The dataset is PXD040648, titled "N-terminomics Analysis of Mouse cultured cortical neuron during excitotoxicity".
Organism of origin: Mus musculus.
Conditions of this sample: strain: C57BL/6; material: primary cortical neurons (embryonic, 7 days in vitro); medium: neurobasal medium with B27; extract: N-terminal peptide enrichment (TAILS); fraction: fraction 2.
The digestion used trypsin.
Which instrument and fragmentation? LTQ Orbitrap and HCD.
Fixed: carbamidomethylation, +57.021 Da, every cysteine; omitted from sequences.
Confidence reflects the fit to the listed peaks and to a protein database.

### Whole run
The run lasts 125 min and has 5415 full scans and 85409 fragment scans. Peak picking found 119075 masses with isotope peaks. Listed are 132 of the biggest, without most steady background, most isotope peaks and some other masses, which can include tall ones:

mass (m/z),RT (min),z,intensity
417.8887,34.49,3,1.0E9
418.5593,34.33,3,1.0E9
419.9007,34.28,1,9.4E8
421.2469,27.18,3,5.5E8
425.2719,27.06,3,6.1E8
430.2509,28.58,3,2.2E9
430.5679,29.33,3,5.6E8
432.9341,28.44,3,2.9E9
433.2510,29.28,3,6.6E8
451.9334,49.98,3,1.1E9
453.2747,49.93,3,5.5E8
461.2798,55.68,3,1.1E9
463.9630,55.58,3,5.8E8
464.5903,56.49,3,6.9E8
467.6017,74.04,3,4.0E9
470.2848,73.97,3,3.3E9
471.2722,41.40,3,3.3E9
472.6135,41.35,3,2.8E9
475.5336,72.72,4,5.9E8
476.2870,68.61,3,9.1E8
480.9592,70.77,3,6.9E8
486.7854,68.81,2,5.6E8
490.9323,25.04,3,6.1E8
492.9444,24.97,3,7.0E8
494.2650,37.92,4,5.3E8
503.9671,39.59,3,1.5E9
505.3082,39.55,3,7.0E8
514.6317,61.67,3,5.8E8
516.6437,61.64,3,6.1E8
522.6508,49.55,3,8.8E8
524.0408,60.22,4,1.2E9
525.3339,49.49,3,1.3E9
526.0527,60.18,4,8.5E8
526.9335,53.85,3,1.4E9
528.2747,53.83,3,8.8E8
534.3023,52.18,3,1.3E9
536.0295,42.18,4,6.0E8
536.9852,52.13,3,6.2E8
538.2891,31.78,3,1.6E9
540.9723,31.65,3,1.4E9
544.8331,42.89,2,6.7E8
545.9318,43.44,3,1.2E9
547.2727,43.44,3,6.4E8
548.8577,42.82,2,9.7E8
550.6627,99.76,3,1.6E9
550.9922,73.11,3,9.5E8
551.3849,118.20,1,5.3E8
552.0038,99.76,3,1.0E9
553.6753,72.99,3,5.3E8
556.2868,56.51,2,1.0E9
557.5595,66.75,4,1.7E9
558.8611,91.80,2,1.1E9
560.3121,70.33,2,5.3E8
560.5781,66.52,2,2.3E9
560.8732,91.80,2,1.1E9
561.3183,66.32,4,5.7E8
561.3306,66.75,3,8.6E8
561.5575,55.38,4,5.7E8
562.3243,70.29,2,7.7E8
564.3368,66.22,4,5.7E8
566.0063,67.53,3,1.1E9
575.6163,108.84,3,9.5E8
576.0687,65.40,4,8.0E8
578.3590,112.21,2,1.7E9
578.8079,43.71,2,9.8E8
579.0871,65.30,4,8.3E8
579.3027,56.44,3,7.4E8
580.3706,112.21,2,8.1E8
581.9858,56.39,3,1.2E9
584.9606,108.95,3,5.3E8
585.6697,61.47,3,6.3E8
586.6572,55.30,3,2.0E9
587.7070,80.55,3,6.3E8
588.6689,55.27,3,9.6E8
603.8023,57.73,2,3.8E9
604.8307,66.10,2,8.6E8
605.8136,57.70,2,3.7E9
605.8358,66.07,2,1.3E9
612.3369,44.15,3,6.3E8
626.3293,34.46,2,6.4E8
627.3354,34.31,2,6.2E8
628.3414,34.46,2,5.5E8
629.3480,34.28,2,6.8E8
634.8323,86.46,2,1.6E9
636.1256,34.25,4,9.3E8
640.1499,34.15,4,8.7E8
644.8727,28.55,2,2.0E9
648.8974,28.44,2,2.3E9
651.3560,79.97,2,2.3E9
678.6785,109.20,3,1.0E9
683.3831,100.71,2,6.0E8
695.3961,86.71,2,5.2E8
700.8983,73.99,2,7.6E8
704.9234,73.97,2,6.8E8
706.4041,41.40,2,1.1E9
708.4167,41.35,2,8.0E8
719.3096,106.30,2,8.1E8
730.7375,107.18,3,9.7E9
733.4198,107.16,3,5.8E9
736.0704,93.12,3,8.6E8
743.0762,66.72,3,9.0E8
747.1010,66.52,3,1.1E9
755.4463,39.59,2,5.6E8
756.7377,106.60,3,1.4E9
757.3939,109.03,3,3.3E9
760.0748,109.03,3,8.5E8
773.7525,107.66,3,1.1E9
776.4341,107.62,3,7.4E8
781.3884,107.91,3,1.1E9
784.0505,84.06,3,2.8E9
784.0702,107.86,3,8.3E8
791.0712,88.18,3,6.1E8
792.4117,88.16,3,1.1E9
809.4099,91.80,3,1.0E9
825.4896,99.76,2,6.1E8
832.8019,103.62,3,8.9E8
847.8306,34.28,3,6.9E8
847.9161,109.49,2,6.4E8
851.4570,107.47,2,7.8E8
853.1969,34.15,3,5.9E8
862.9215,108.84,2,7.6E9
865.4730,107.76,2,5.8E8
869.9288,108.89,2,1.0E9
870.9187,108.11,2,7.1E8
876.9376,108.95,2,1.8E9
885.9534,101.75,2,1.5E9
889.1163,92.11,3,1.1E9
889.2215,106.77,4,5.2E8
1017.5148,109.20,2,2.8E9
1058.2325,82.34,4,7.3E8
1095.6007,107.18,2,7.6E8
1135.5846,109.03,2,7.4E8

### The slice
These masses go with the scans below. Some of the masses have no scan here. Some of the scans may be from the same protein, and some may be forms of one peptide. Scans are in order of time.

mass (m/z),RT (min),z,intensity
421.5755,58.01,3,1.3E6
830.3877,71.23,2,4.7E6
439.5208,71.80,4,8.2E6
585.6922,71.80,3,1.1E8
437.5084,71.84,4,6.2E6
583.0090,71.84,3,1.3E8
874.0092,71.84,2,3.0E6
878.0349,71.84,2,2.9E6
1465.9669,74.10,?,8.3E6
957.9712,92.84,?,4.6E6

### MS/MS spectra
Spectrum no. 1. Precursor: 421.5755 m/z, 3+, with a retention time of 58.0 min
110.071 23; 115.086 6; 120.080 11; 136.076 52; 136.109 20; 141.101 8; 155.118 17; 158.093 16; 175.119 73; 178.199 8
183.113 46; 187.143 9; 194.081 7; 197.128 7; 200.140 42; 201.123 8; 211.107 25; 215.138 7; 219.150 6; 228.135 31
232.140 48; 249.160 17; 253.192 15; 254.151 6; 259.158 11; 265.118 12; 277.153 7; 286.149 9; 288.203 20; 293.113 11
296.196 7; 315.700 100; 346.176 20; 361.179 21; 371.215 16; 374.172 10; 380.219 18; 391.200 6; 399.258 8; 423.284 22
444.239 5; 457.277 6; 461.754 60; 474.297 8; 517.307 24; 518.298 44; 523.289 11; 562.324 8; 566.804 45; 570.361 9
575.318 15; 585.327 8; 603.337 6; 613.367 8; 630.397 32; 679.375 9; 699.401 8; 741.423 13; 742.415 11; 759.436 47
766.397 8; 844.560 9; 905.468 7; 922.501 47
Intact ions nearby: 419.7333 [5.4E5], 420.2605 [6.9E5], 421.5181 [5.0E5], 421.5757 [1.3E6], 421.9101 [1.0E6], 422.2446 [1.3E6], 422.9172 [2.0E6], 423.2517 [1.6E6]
Proposed sequence: LNLYELK[Dimethyl]EGR (prob. 90%)
Fragment annotation:
- immonium Y, 136.08
- y1-NH3, 158.09
- y1, 175.12
- a2, 200.14
- b2-NH3, 211.11
- b2, 228.14
- y2, 232.14
- int LY-CO, 249.16
- y4++, 259.16
- int YE-CO, 265.12
- int LY, 277.15
- int YE, 293.11
- y5++, 315.70
- y3, 361.18
- y6-H2O++, 371.22
- y6++, 380.22
- int NLY, 391.20
- int ELK[Dimethyl], 399.26
- y7++, 461.75
- y4, 517.31
- y8++, 518.30
- int YELK[Dimethyl], 562.32
- y9-NH3++, 566.80
- y9++, 575.32
- y5-NH3, 613.37
- y5, 630.40
- y6-H2O, 741.42
- y6-NH3, 742.42
- y6, 759.44
- y7-NH3, 905.47
- y7, 922.50

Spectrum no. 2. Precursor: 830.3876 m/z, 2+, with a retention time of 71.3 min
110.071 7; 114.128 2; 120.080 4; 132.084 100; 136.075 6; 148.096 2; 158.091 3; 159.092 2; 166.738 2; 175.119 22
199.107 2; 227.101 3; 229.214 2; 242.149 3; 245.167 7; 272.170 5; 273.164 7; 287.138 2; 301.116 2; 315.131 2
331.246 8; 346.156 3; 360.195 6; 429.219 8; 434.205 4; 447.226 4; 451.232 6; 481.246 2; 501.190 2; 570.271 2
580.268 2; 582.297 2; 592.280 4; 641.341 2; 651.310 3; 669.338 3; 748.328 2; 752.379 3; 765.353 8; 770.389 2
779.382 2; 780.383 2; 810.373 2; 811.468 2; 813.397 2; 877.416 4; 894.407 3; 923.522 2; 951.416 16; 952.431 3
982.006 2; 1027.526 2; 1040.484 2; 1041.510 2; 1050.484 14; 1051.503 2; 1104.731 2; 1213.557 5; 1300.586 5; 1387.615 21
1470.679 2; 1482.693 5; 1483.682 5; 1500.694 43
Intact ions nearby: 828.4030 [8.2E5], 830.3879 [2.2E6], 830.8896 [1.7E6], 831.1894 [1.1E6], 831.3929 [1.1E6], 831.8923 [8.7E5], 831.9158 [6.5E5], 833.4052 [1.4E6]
Proposed sequence: [Dimethyl]-MISSYVGENAEFER (prob. 90%)
Fragment annotation:
- immonium F, 120.08
- a1, 132.08
- immonium Y, 136.08
- y1-NH3, 158.09
- y1, 175.12
- a2, 245.17
- b2, 273.16
- y2-NH3, 287.14
- int GEN, 301.12
- int ENA, 315.13
- b3, 360.20
- b4-H2O, 429.22
- y3-NH3, 434.21
- b4, 447.23
- y3, 451.23
- y4, 580.27
- b5-H2O, 592.28
- y5, 651.31
- y6-NH3, 748.33
- y6, 765.35
- b8-H2O, 877.42
- y8, 951.42
- y9, 1050.48
- y10, 1213.56
- y11, 1300.59
- y12, 1387.62
- y13-H2O, 1482.69
- y13-NH3, 1483.68
- y13, 1500.69

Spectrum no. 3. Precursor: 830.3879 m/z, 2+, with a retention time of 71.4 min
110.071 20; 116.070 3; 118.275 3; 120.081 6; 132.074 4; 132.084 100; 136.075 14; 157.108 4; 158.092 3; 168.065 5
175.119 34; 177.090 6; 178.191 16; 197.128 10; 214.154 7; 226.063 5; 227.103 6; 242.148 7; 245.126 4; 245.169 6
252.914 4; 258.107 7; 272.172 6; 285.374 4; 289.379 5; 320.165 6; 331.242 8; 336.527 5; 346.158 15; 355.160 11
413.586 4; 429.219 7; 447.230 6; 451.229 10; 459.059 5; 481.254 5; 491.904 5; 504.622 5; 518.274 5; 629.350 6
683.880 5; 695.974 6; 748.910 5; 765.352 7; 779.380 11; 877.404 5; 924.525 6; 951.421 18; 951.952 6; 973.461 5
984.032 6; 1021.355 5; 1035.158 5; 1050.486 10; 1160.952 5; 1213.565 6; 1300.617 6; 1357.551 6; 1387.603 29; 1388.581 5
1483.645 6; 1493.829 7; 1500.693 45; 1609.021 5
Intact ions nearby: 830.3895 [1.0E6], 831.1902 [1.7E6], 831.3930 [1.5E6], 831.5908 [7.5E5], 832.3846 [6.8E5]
Same precursor as scan 2 and at about the same time. Recurring here: that scan's b4, y1, y3, y6, y8, y9, y12 and y13.
Proposed sequence: [Dimethyl]-MISSYVGENAEFER (prob. 90%)
Fragment annotation:
- immonium F, 120.08
- a1, 132.08
- immonium Y, 136.08
- y1-H2O, 157.11
- y1-NH3, 158.09
- y1, 175.12
- a2, 245.17
- b4-H2O, 429.22
- b4, 447.23
- y3, 451.23
- y6, 765.35
- b8-H2O, 877.40
- y8, 951.42
- y9, 1050.49
- y12, 1387.60
- y13, 1500.69

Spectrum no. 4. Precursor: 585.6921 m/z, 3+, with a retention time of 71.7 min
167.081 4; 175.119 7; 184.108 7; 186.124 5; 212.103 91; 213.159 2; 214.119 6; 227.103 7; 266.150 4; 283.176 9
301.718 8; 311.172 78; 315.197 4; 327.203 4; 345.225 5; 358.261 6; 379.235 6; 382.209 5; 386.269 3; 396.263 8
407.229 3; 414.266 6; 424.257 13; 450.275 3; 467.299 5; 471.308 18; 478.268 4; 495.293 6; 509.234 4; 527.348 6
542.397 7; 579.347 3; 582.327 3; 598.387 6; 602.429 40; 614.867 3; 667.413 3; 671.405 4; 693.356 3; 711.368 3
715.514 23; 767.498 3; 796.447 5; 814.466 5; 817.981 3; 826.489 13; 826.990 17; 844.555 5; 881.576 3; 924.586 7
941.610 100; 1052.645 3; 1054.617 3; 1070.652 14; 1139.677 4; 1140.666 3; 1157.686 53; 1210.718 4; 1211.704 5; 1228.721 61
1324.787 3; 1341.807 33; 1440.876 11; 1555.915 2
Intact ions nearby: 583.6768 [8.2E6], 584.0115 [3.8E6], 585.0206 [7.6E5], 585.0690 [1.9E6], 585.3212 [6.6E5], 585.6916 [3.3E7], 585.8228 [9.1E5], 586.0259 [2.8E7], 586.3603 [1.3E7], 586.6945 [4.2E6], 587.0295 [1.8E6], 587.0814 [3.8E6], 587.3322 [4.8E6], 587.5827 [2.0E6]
Proposed sequence: [Dimethyl:2H(4)]-APNVLASEPEIPK[Dimethyl:2H(4)]GIR (prob. 90%)
Fragment annotation:
- y1, 175.12
- int PN-CO, 184.11
- int NV-CO, 186.12
- int PN, 212.10
- int VL, 213.16
- int NV, 214.12
- int EP, 227.10
- y5++, 301.72
- int PNV, 311.17
- b3, 315.20
- int NVL, 327.20
- y3, 345.23
- y6++, 358.26
- a4, 386.27
- b4, 414.27
- int PNVL, 424.26
- y8++, 471.31
- int PNVLA, 495.29
- b5, 527.35
- y10++, 579.35
- int PNVLAS, 582.33
- b6, 598.39
- y5, 602.43
- y11++, 614.87
- b7-H2O, 667.41
- y12++, 671.41
- y6, 715.51
- b8-H2O, 796.45
- b8, 814.47
- y15-NH3++, 817.98
- y15++, 826.49
- y15++ 13C, 826.99
- y7, 844.56
- y8-NH3, 924.59
- y8, 941.61
- y9-H2O, 1052.65
- y9, 1070.65
- y10-H2O, 1139.68
- y10-NH3, 1140.67
- y10, 1157.69
- y11-H2O, 1210.72
- y11-NH3, 1211.70
- y11, 1228.72
- y12-NH3, 1324.79
- y12, 1341.81
- y13, 1440.88

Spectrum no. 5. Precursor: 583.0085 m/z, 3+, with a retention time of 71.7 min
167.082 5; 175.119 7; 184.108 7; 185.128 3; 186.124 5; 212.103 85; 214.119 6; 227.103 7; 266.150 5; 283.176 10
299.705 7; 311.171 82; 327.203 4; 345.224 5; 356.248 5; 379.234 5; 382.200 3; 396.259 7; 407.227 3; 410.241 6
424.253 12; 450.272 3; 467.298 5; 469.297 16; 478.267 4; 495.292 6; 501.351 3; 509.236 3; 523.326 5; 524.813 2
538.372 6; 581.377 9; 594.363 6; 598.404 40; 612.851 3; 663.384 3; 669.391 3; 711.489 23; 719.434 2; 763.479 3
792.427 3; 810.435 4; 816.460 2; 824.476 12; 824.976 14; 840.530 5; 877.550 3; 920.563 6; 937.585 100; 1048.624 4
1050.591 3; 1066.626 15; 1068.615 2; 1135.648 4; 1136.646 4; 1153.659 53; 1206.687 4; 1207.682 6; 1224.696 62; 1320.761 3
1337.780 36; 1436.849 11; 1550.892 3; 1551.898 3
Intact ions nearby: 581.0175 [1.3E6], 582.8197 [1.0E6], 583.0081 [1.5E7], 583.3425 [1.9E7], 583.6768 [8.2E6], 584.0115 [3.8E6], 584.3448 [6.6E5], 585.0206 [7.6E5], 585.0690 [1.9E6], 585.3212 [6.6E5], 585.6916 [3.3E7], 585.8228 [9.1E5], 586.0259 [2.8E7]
Proposed sequence: [Dimethyl]-APNVLASEPEIPK[Dimethyl]GIR (prob. 90%)
Fragment annotation:
- y1, 175.12
- int PN-CO, 184.11
- int LA, 185.13
- int NV-CO, 186.12
- int PN, 212.10
- int NV, 214.12
- int EP, 227.10
- a3, 283.18
- y5++, 299.71
- b3, 311.17
- int NVL, 327.20
- y3, 345.22
- y6++, 356.25
- b4, 410.24
- int PNVL, 424.25
- y8++, 469.30
- int PNVLA, 495.29
- y4, 501.35
- b5, 523.33
- y9-H2O++, 524.81
- y5-NH3, 581.38
- b6, 594.36
- y5, 598.40
- y11++, 612.85
- b7-H2O, 663.38
- y12++, 669.39
- y6, 711.49
- b8-H2O, 792.43
- b8, 810.44
- y15++, 824.48
- y15++ 13C, 824.98
- y7, 840.53
- y8-NH3, 920.56
- y8, 937.59
- y9-H2O, 1048.62
- y9, 1066.63
- y10-H2O, 1135.65
- y10-H2O 13C, 1136.65
- y10, 1153.66
- y11-H2O, 1206.69
- y11-H2O 13C, 1207.68
- y11, 1224.70
- y12-NH3, 1320.76
- y12, 1337.78
- y13, 1436.85
- y14, 1550.89
- y14 13C, 1551.90

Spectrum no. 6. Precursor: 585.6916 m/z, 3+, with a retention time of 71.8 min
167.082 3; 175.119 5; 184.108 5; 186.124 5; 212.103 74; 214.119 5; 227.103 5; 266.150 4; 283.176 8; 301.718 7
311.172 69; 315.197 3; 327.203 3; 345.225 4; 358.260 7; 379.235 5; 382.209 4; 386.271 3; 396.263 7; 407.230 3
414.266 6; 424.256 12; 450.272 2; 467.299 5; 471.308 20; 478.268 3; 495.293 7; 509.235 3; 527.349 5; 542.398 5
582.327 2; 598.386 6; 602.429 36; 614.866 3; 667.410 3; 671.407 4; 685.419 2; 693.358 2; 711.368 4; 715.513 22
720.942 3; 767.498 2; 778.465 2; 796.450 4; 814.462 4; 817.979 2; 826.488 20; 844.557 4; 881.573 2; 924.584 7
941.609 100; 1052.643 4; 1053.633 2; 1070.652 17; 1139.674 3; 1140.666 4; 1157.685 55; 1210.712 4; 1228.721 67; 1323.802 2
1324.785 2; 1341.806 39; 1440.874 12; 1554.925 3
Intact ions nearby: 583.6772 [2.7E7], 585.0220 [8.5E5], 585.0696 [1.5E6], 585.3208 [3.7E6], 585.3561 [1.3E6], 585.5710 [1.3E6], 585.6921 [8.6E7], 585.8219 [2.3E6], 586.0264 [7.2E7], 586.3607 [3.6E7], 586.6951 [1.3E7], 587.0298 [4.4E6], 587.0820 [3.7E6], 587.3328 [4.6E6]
The same precursor as scan 4 and at about the same time. Shared peaks include that scan's y9, y10, y11, y11++, y12, y12++, y13 and y15++.
Proposed sequence: [Dimethyl:2H(4)]-APNVLASEPEIPK[Dimethyl:2H(4)]GIR (prob. 90%)
Fragment annotation:
- y1, 175.12
- int PN-CO, 184.11
- int NV-CO, 186.12
- int PN, 212.10
- int NV, 214.12
- int EP, 227.10
- y5++, 301.72
- int PNV, 311.17
- b3, 315.20
- int NVL, 327.20
- y3, 345.23
- y6++, 358.26
- a4, 386.27
- b4, 414.27
- int PNVL, 424.26
- y8++, 471.31
- int PNVLA, 495.29
- b5, 527.35
- int PNVLAS, 582.33
- b6, 598.39
- y5, 602.43
- y11++, 614.87
- b7-H2O, 667.41
- y12++, 671.41
- b7, 685.42
- y6, 715.51
- y13++, 720.94
- b8-H2O, 796.45
- b8, 814.46
- y15-NH3++, 817.98
- y15++, 826.49
- y7, 844.56
- y8-NH3, 924.58
- y8, 941.61
- y9-H2O, 1052.64
- y9-NH3, 1053.63
- y9, 1070.65
- y10-H2O, 1139.67
- y10-NH3, 1140.67
- y10, 1157.69
- y11-H2O, 1210.71
- y11, 1228.72
- y12-H2O, 1323.80
- y12-NH3, 1324.79
- y12, 1341.81
- y13, 1440.87
- y14, 1554.93

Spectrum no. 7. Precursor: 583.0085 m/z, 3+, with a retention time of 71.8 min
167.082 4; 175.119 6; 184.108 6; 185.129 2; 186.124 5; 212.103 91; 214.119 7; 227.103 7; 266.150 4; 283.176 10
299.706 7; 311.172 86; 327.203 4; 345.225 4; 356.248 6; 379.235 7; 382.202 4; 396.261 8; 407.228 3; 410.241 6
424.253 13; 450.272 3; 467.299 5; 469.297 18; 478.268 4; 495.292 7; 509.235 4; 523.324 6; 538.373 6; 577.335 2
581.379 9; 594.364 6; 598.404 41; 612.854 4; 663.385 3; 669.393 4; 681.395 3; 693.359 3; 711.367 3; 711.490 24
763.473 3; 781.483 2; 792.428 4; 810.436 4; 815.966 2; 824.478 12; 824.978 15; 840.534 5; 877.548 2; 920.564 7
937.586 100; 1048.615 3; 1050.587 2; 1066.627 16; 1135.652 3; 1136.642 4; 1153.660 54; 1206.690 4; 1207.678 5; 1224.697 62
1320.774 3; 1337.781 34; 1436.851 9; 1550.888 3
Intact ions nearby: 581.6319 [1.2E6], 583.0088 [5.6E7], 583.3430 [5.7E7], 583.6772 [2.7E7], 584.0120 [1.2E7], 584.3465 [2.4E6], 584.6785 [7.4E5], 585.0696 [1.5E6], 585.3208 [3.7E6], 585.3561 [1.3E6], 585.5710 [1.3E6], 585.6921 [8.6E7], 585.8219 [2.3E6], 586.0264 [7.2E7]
Same precursor as scan 5 and at about the same time. Shared peaks include scan 5's y10, y11, y11++, y12, y12++, y13, y14 and y15++.
Proposed sequence: [Dimethyl]-APNVLASEPEIPK[Dimethyl]GIR (prob. 90%)
Fragment annotation:
- y1, 175.12
- int PN-CO, 184.11
- int LA, 185.13
- int NV-CO, 186.12
- int PN, 212.10
- int NV, 214.12
- int EP, 227.10
- a3, 283.18
- y5++, 299.71
- b3, 311.17
- int NVL, 327.20
- y3, 345.23
- y6++, 356.25
- b4, 410.24
- int PNVL, 424.25
- y8++, 469.30
- int PNVLA, 495.29
- b5, 523.32
- y10++, 577.34
- y5-NH3, 581.38
- b6, 594.36
- y5, 598.40
- y11++, 612.85
- b7-H2O, 663.39
- y12++, 669.39
- b7, 681.40
- y6, 711.49
- b8-H2O, 792.43
- b8, 810.44
- y15-NH3++, 815.97
- y15++, 824.48
- y15++ 13C, 824.98
- y7, 840.53
- y8-NH3, 920.56
- y8, 937.59
- y9-H2O, 1048.62
- y9, 1066.63
- y10-H2O, 1135.65
- y10-NH3, 1136.64
- y10, 1153.66
- y11-H2O, 1206.69
- y11-NH3, 1207.68
- y11, 1224.70
- y12, 1337.78
- y13, 1436.85
- y14, 1550.89

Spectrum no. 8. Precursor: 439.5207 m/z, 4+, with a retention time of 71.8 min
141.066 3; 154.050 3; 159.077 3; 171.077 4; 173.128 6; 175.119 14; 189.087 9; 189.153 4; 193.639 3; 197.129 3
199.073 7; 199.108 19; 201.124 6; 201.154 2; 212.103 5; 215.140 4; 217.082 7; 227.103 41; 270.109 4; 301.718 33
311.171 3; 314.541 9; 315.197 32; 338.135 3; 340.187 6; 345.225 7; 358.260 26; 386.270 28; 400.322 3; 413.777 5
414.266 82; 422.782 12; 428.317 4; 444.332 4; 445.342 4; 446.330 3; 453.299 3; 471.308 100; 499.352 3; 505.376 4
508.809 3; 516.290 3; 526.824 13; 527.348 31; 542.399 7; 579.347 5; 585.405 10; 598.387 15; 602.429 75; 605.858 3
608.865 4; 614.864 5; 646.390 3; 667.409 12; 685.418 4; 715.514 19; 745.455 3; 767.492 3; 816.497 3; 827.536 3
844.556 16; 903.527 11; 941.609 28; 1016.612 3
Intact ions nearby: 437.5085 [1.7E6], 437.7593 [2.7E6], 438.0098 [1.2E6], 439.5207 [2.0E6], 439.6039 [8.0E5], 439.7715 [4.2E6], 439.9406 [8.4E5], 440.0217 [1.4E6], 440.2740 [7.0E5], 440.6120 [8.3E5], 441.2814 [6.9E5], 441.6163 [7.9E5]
The same neutral mass as scan 6, in a different charge state and at about the same time. The peaks in common include that scan's y5, y5++, y6, y6++, y7, y8, y8++ and y11++.
Proposed sequence: [Dimethyl:2H(4)]-APNVLASEPEIPK[Dimethyl:2H(4)]GIR (prob. 90%)
Fragment annotation:
- int AS-H2O, 141.07
- int AS, 159.08
- y1, 175.12
- int SE-CO, 189.09
- int SE-H2O, 199.07
- int EP-CO, 199.11
- b2, 201.15
- int PN, 212.10
- int SE, 217.08
- int EP, 227.10
- y5++, 301.72
- int PNV, 311.17
- y8+++, 314.54
- b3, 315.20
- int PEI, 340.19
- y3, 345.23
- y6++, 358.26
- a4, 386.27
- y7-H2O++, 413.78
- b4, 414.27
- y7++, 422.78
- int IPK[Dimethyl:2H(4)]G, 428.32
- y8++, 471.31
- a5, 499.35
- y4, 505.38
- y9-H2O++, 526.82
- b5, 527.35
- y10++, 579.35
- y5-NH3, 585.41
- b6, 598.39
- y5, 602.43
- y11-H2O++, 605.86
- y11++, 614.86
- b7-H2O, 667.41
- b7, 685.42
- y6, 715.51
- y7-NH3, 827.54
- y7, 844.56
- y8, 941.61

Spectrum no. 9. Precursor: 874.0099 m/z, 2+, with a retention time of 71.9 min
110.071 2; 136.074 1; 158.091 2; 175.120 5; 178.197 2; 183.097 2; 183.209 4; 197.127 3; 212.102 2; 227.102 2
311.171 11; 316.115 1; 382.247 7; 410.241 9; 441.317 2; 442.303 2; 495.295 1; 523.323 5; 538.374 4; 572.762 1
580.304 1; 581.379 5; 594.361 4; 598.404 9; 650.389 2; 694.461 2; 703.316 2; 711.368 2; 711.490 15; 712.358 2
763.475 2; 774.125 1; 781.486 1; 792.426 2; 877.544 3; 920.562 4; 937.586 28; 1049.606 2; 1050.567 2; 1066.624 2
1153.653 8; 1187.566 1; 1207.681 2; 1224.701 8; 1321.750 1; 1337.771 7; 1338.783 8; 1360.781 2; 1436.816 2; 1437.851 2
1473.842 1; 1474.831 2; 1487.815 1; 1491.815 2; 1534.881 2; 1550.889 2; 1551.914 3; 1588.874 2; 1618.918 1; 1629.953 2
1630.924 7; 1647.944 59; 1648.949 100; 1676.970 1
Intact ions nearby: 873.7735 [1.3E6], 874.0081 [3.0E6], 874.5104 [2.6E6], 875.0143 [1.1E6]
Same neutral mass as scan 5, in a different charge state and at about the same time. Recurring here: that scan's y5, y6, y8, y9, y10, y11, y12 and y14.
Proposed sequence: [Dimethyl]-APNVLASEPEIPK[Dimethyl]GIR (prob. 90%)
Fragment annotation:
- y1-NH3, 158.09
- y1, 175.12
- b2, 197.13
- int PN, 212.10
- int EP, 227.10
- b3, 311.17
- a4, 382.25
- b4, 410.24
- int PNVLA, 495.30
- b5, 523.32
- y5-NH3, 581.38
- b6, 594.36
- y5, 598.40
- int PEIPK[Dimethyl]G, 650.39
- y6-NH3, 694.46
- y6, 711.49
- b8-H2O, 792.43
- y8-NH3, 920.56
- y8, 937.59
- y9-NH3, 1049.61
- y9, 1066.62
- y10, 1153.65
- y11-NH3, 1207.68
- y11, 1224.70
- y12, 1337.77
- y12 13C, 1338.78
- y14, 1550.89
- y15-H2O, 1629.95
- y15-NH3, 1630.92
- y15, 1647.94
- y15 13C, 1648.95

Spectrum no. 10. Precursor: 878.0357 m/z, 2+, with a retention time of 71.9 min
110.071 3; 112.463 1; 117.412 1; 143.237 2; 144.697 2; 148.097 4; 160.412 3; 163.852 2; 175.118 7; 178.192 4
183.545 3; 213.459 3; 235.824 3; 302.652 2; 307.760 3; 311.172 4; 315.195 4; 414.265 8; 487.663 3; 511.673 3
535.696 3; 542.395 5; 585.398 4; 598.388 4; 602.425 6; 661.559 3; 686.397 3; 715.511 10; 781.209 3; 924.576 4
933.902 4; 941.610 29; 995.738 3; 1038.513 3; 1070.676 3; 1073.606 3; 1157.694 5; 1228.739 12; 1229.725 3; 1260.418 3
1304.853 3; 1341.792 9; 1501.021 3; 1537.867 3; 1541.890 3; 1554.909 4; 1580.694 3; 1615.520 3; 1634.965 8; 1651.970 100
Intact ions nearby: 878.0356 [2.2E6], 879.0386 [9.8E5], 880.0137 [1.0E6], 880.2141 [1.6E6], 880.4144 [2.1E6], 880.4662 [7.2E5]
Same neutral mass as scan 4, at another charge and at about the same time. The peaks in common include scan 4's b6, y1, y5, y6, y8, y10, y11 and y12.
Proposed sequence: [Dimethyl:2H(4)]-APNVLASEPEIPK[Dimethyl:2H(4)]GIR (prob. 90%)
Fragment annotation:
- y1, 175.12
- int PNV, 311.17
- b3, 315.20
- b4, 414.27
- y5-NH3, 585.40
- b6, 598.39
- y5, 602.43
- y6, 715.51
- y8-NH3, 924.58
- y8, 941.61
- y10, 1157.69
- y11, 1228.74
- y12, 1341.79
- y14-NH3, 1537.87
- y14, 1554.91
- y15-NH3, 1634.97
- y15, 1651.97

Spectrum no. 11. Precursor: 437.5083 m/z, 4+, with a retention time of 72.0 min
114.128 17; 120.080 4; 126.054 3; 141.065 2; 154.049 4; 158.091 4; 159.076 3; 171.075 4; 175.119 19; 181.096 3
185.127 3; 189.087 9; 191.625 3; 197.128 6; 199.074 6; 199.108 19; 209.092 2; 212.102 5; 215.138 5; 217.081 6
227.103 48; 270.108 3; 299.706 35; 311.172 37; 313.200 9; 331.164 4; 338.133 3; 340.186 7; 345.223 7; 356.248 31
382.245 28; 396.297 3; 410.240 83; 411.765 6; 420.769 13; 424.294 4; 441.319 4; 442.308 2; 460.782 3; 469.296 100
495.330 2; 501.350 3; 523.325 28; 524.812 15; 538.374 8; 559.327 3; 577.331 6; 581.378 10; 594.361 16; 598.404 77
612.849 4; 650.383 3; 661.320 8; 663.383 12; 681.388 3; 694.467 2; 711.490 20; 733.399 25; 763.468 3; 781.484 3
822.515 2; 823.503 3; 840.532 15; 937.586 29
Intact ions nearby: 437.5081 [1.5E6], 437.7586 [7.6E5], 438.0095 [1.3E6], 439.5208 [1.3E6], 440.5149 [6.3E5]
The same neutral mass as scan 5, at another charge and at about the same time. The peaks in common include that scan's y5, y5++, y6, y6++, y7, y8, y8++ and y11++.
Proposed sequence: [Dimethyl]-APNVLASEPEIPK[Dimethyl]GIR (prob. 90%)
Fragment annotation:
- int AS-H2O, 141.07
- y1-NH3, 158.09
- int AS, 159.08
- y1, 175.12
- int LA, 185.13
- int SE-CO, 189.09
- b2, 197.13
- int EP-CO, 199.11
- int EP-H2O, 209.09
- int PN, 212.10
- int SE, 217.08
- int EP, 227.10
- y5++, 299.71
- b3, 311.17
- y8+++, 313.20
- int PEI, 340.19
- y3, 345.22
- y6++, 356.25
- a4, 382.25
- b4, 410.24
- y7-H2O++, 411.77
- y7++, 420.77
- int IPK[Dimethyl]G, 424.29
- y8-NH3++, 460.78
- y8++, 469.30
- a5, 495.33
- y4, 501.35
- b5, 523.33
- y9-H2O++, 524.81
- y10++, 577.33
- y5-NH3, 581.38
- b6, 594.36
- y5, 598.40
- y11++, 612.85
- int PEIPK[Dimethyl]G, 650.38
- b7-H2O, 663.38
- b7, 681.39
- y6-NH3, 694.47
- y6, 711.49
- y7-H2O, 822.52
- y7-NH3, 823.50
- y7, 840.53
- y8, 937.59

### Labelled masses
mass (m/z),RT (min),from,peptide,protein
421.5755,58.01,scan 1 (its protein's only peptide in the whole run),LNLYELK[Dimethyl]EGR,Psmb3 (rests on one peptide)
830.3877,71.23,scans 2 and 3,[Dimethyl]-MISSYVGENAEFER,Oxct1
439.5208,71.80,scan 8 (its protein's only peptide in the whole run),[Dimethyl:2H(4)]-APNVLASEPEIPK[Dimethyl:2H(4)]GIR,Ak2 (rests on one peptide)
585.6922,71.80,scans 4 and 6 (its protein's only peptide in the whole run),[Dimethyl:2H(4)]-APNVLASEPEIPK[Dimethyl:2H(4)]GIR,Ak2 (rests on one peptide)
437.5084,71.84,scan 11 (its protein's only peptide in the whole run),[Dimethyl]-APNVLASEPEIPK[Dimethyl]GIR,Ak2 (rests on one peptide)
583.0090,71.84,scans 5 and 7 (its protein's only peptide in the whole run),[Dimethyl]-APNVLASEPEIPK[Dimethyl]GIR,Ak2 (rests on one peptide)
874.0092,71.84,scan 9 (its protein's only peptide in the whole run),[Dimethyl]-APNVLASEPEIPK[Dimethyl]GIR,Ak2 (rests on one peptide)
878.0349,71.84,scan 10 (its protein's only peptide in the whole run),[Dimethyl:2H(4)]-APNVLASEPEIPK[Dimethyl:2H(4)]GIR,Ak2 (rests on one peptide)
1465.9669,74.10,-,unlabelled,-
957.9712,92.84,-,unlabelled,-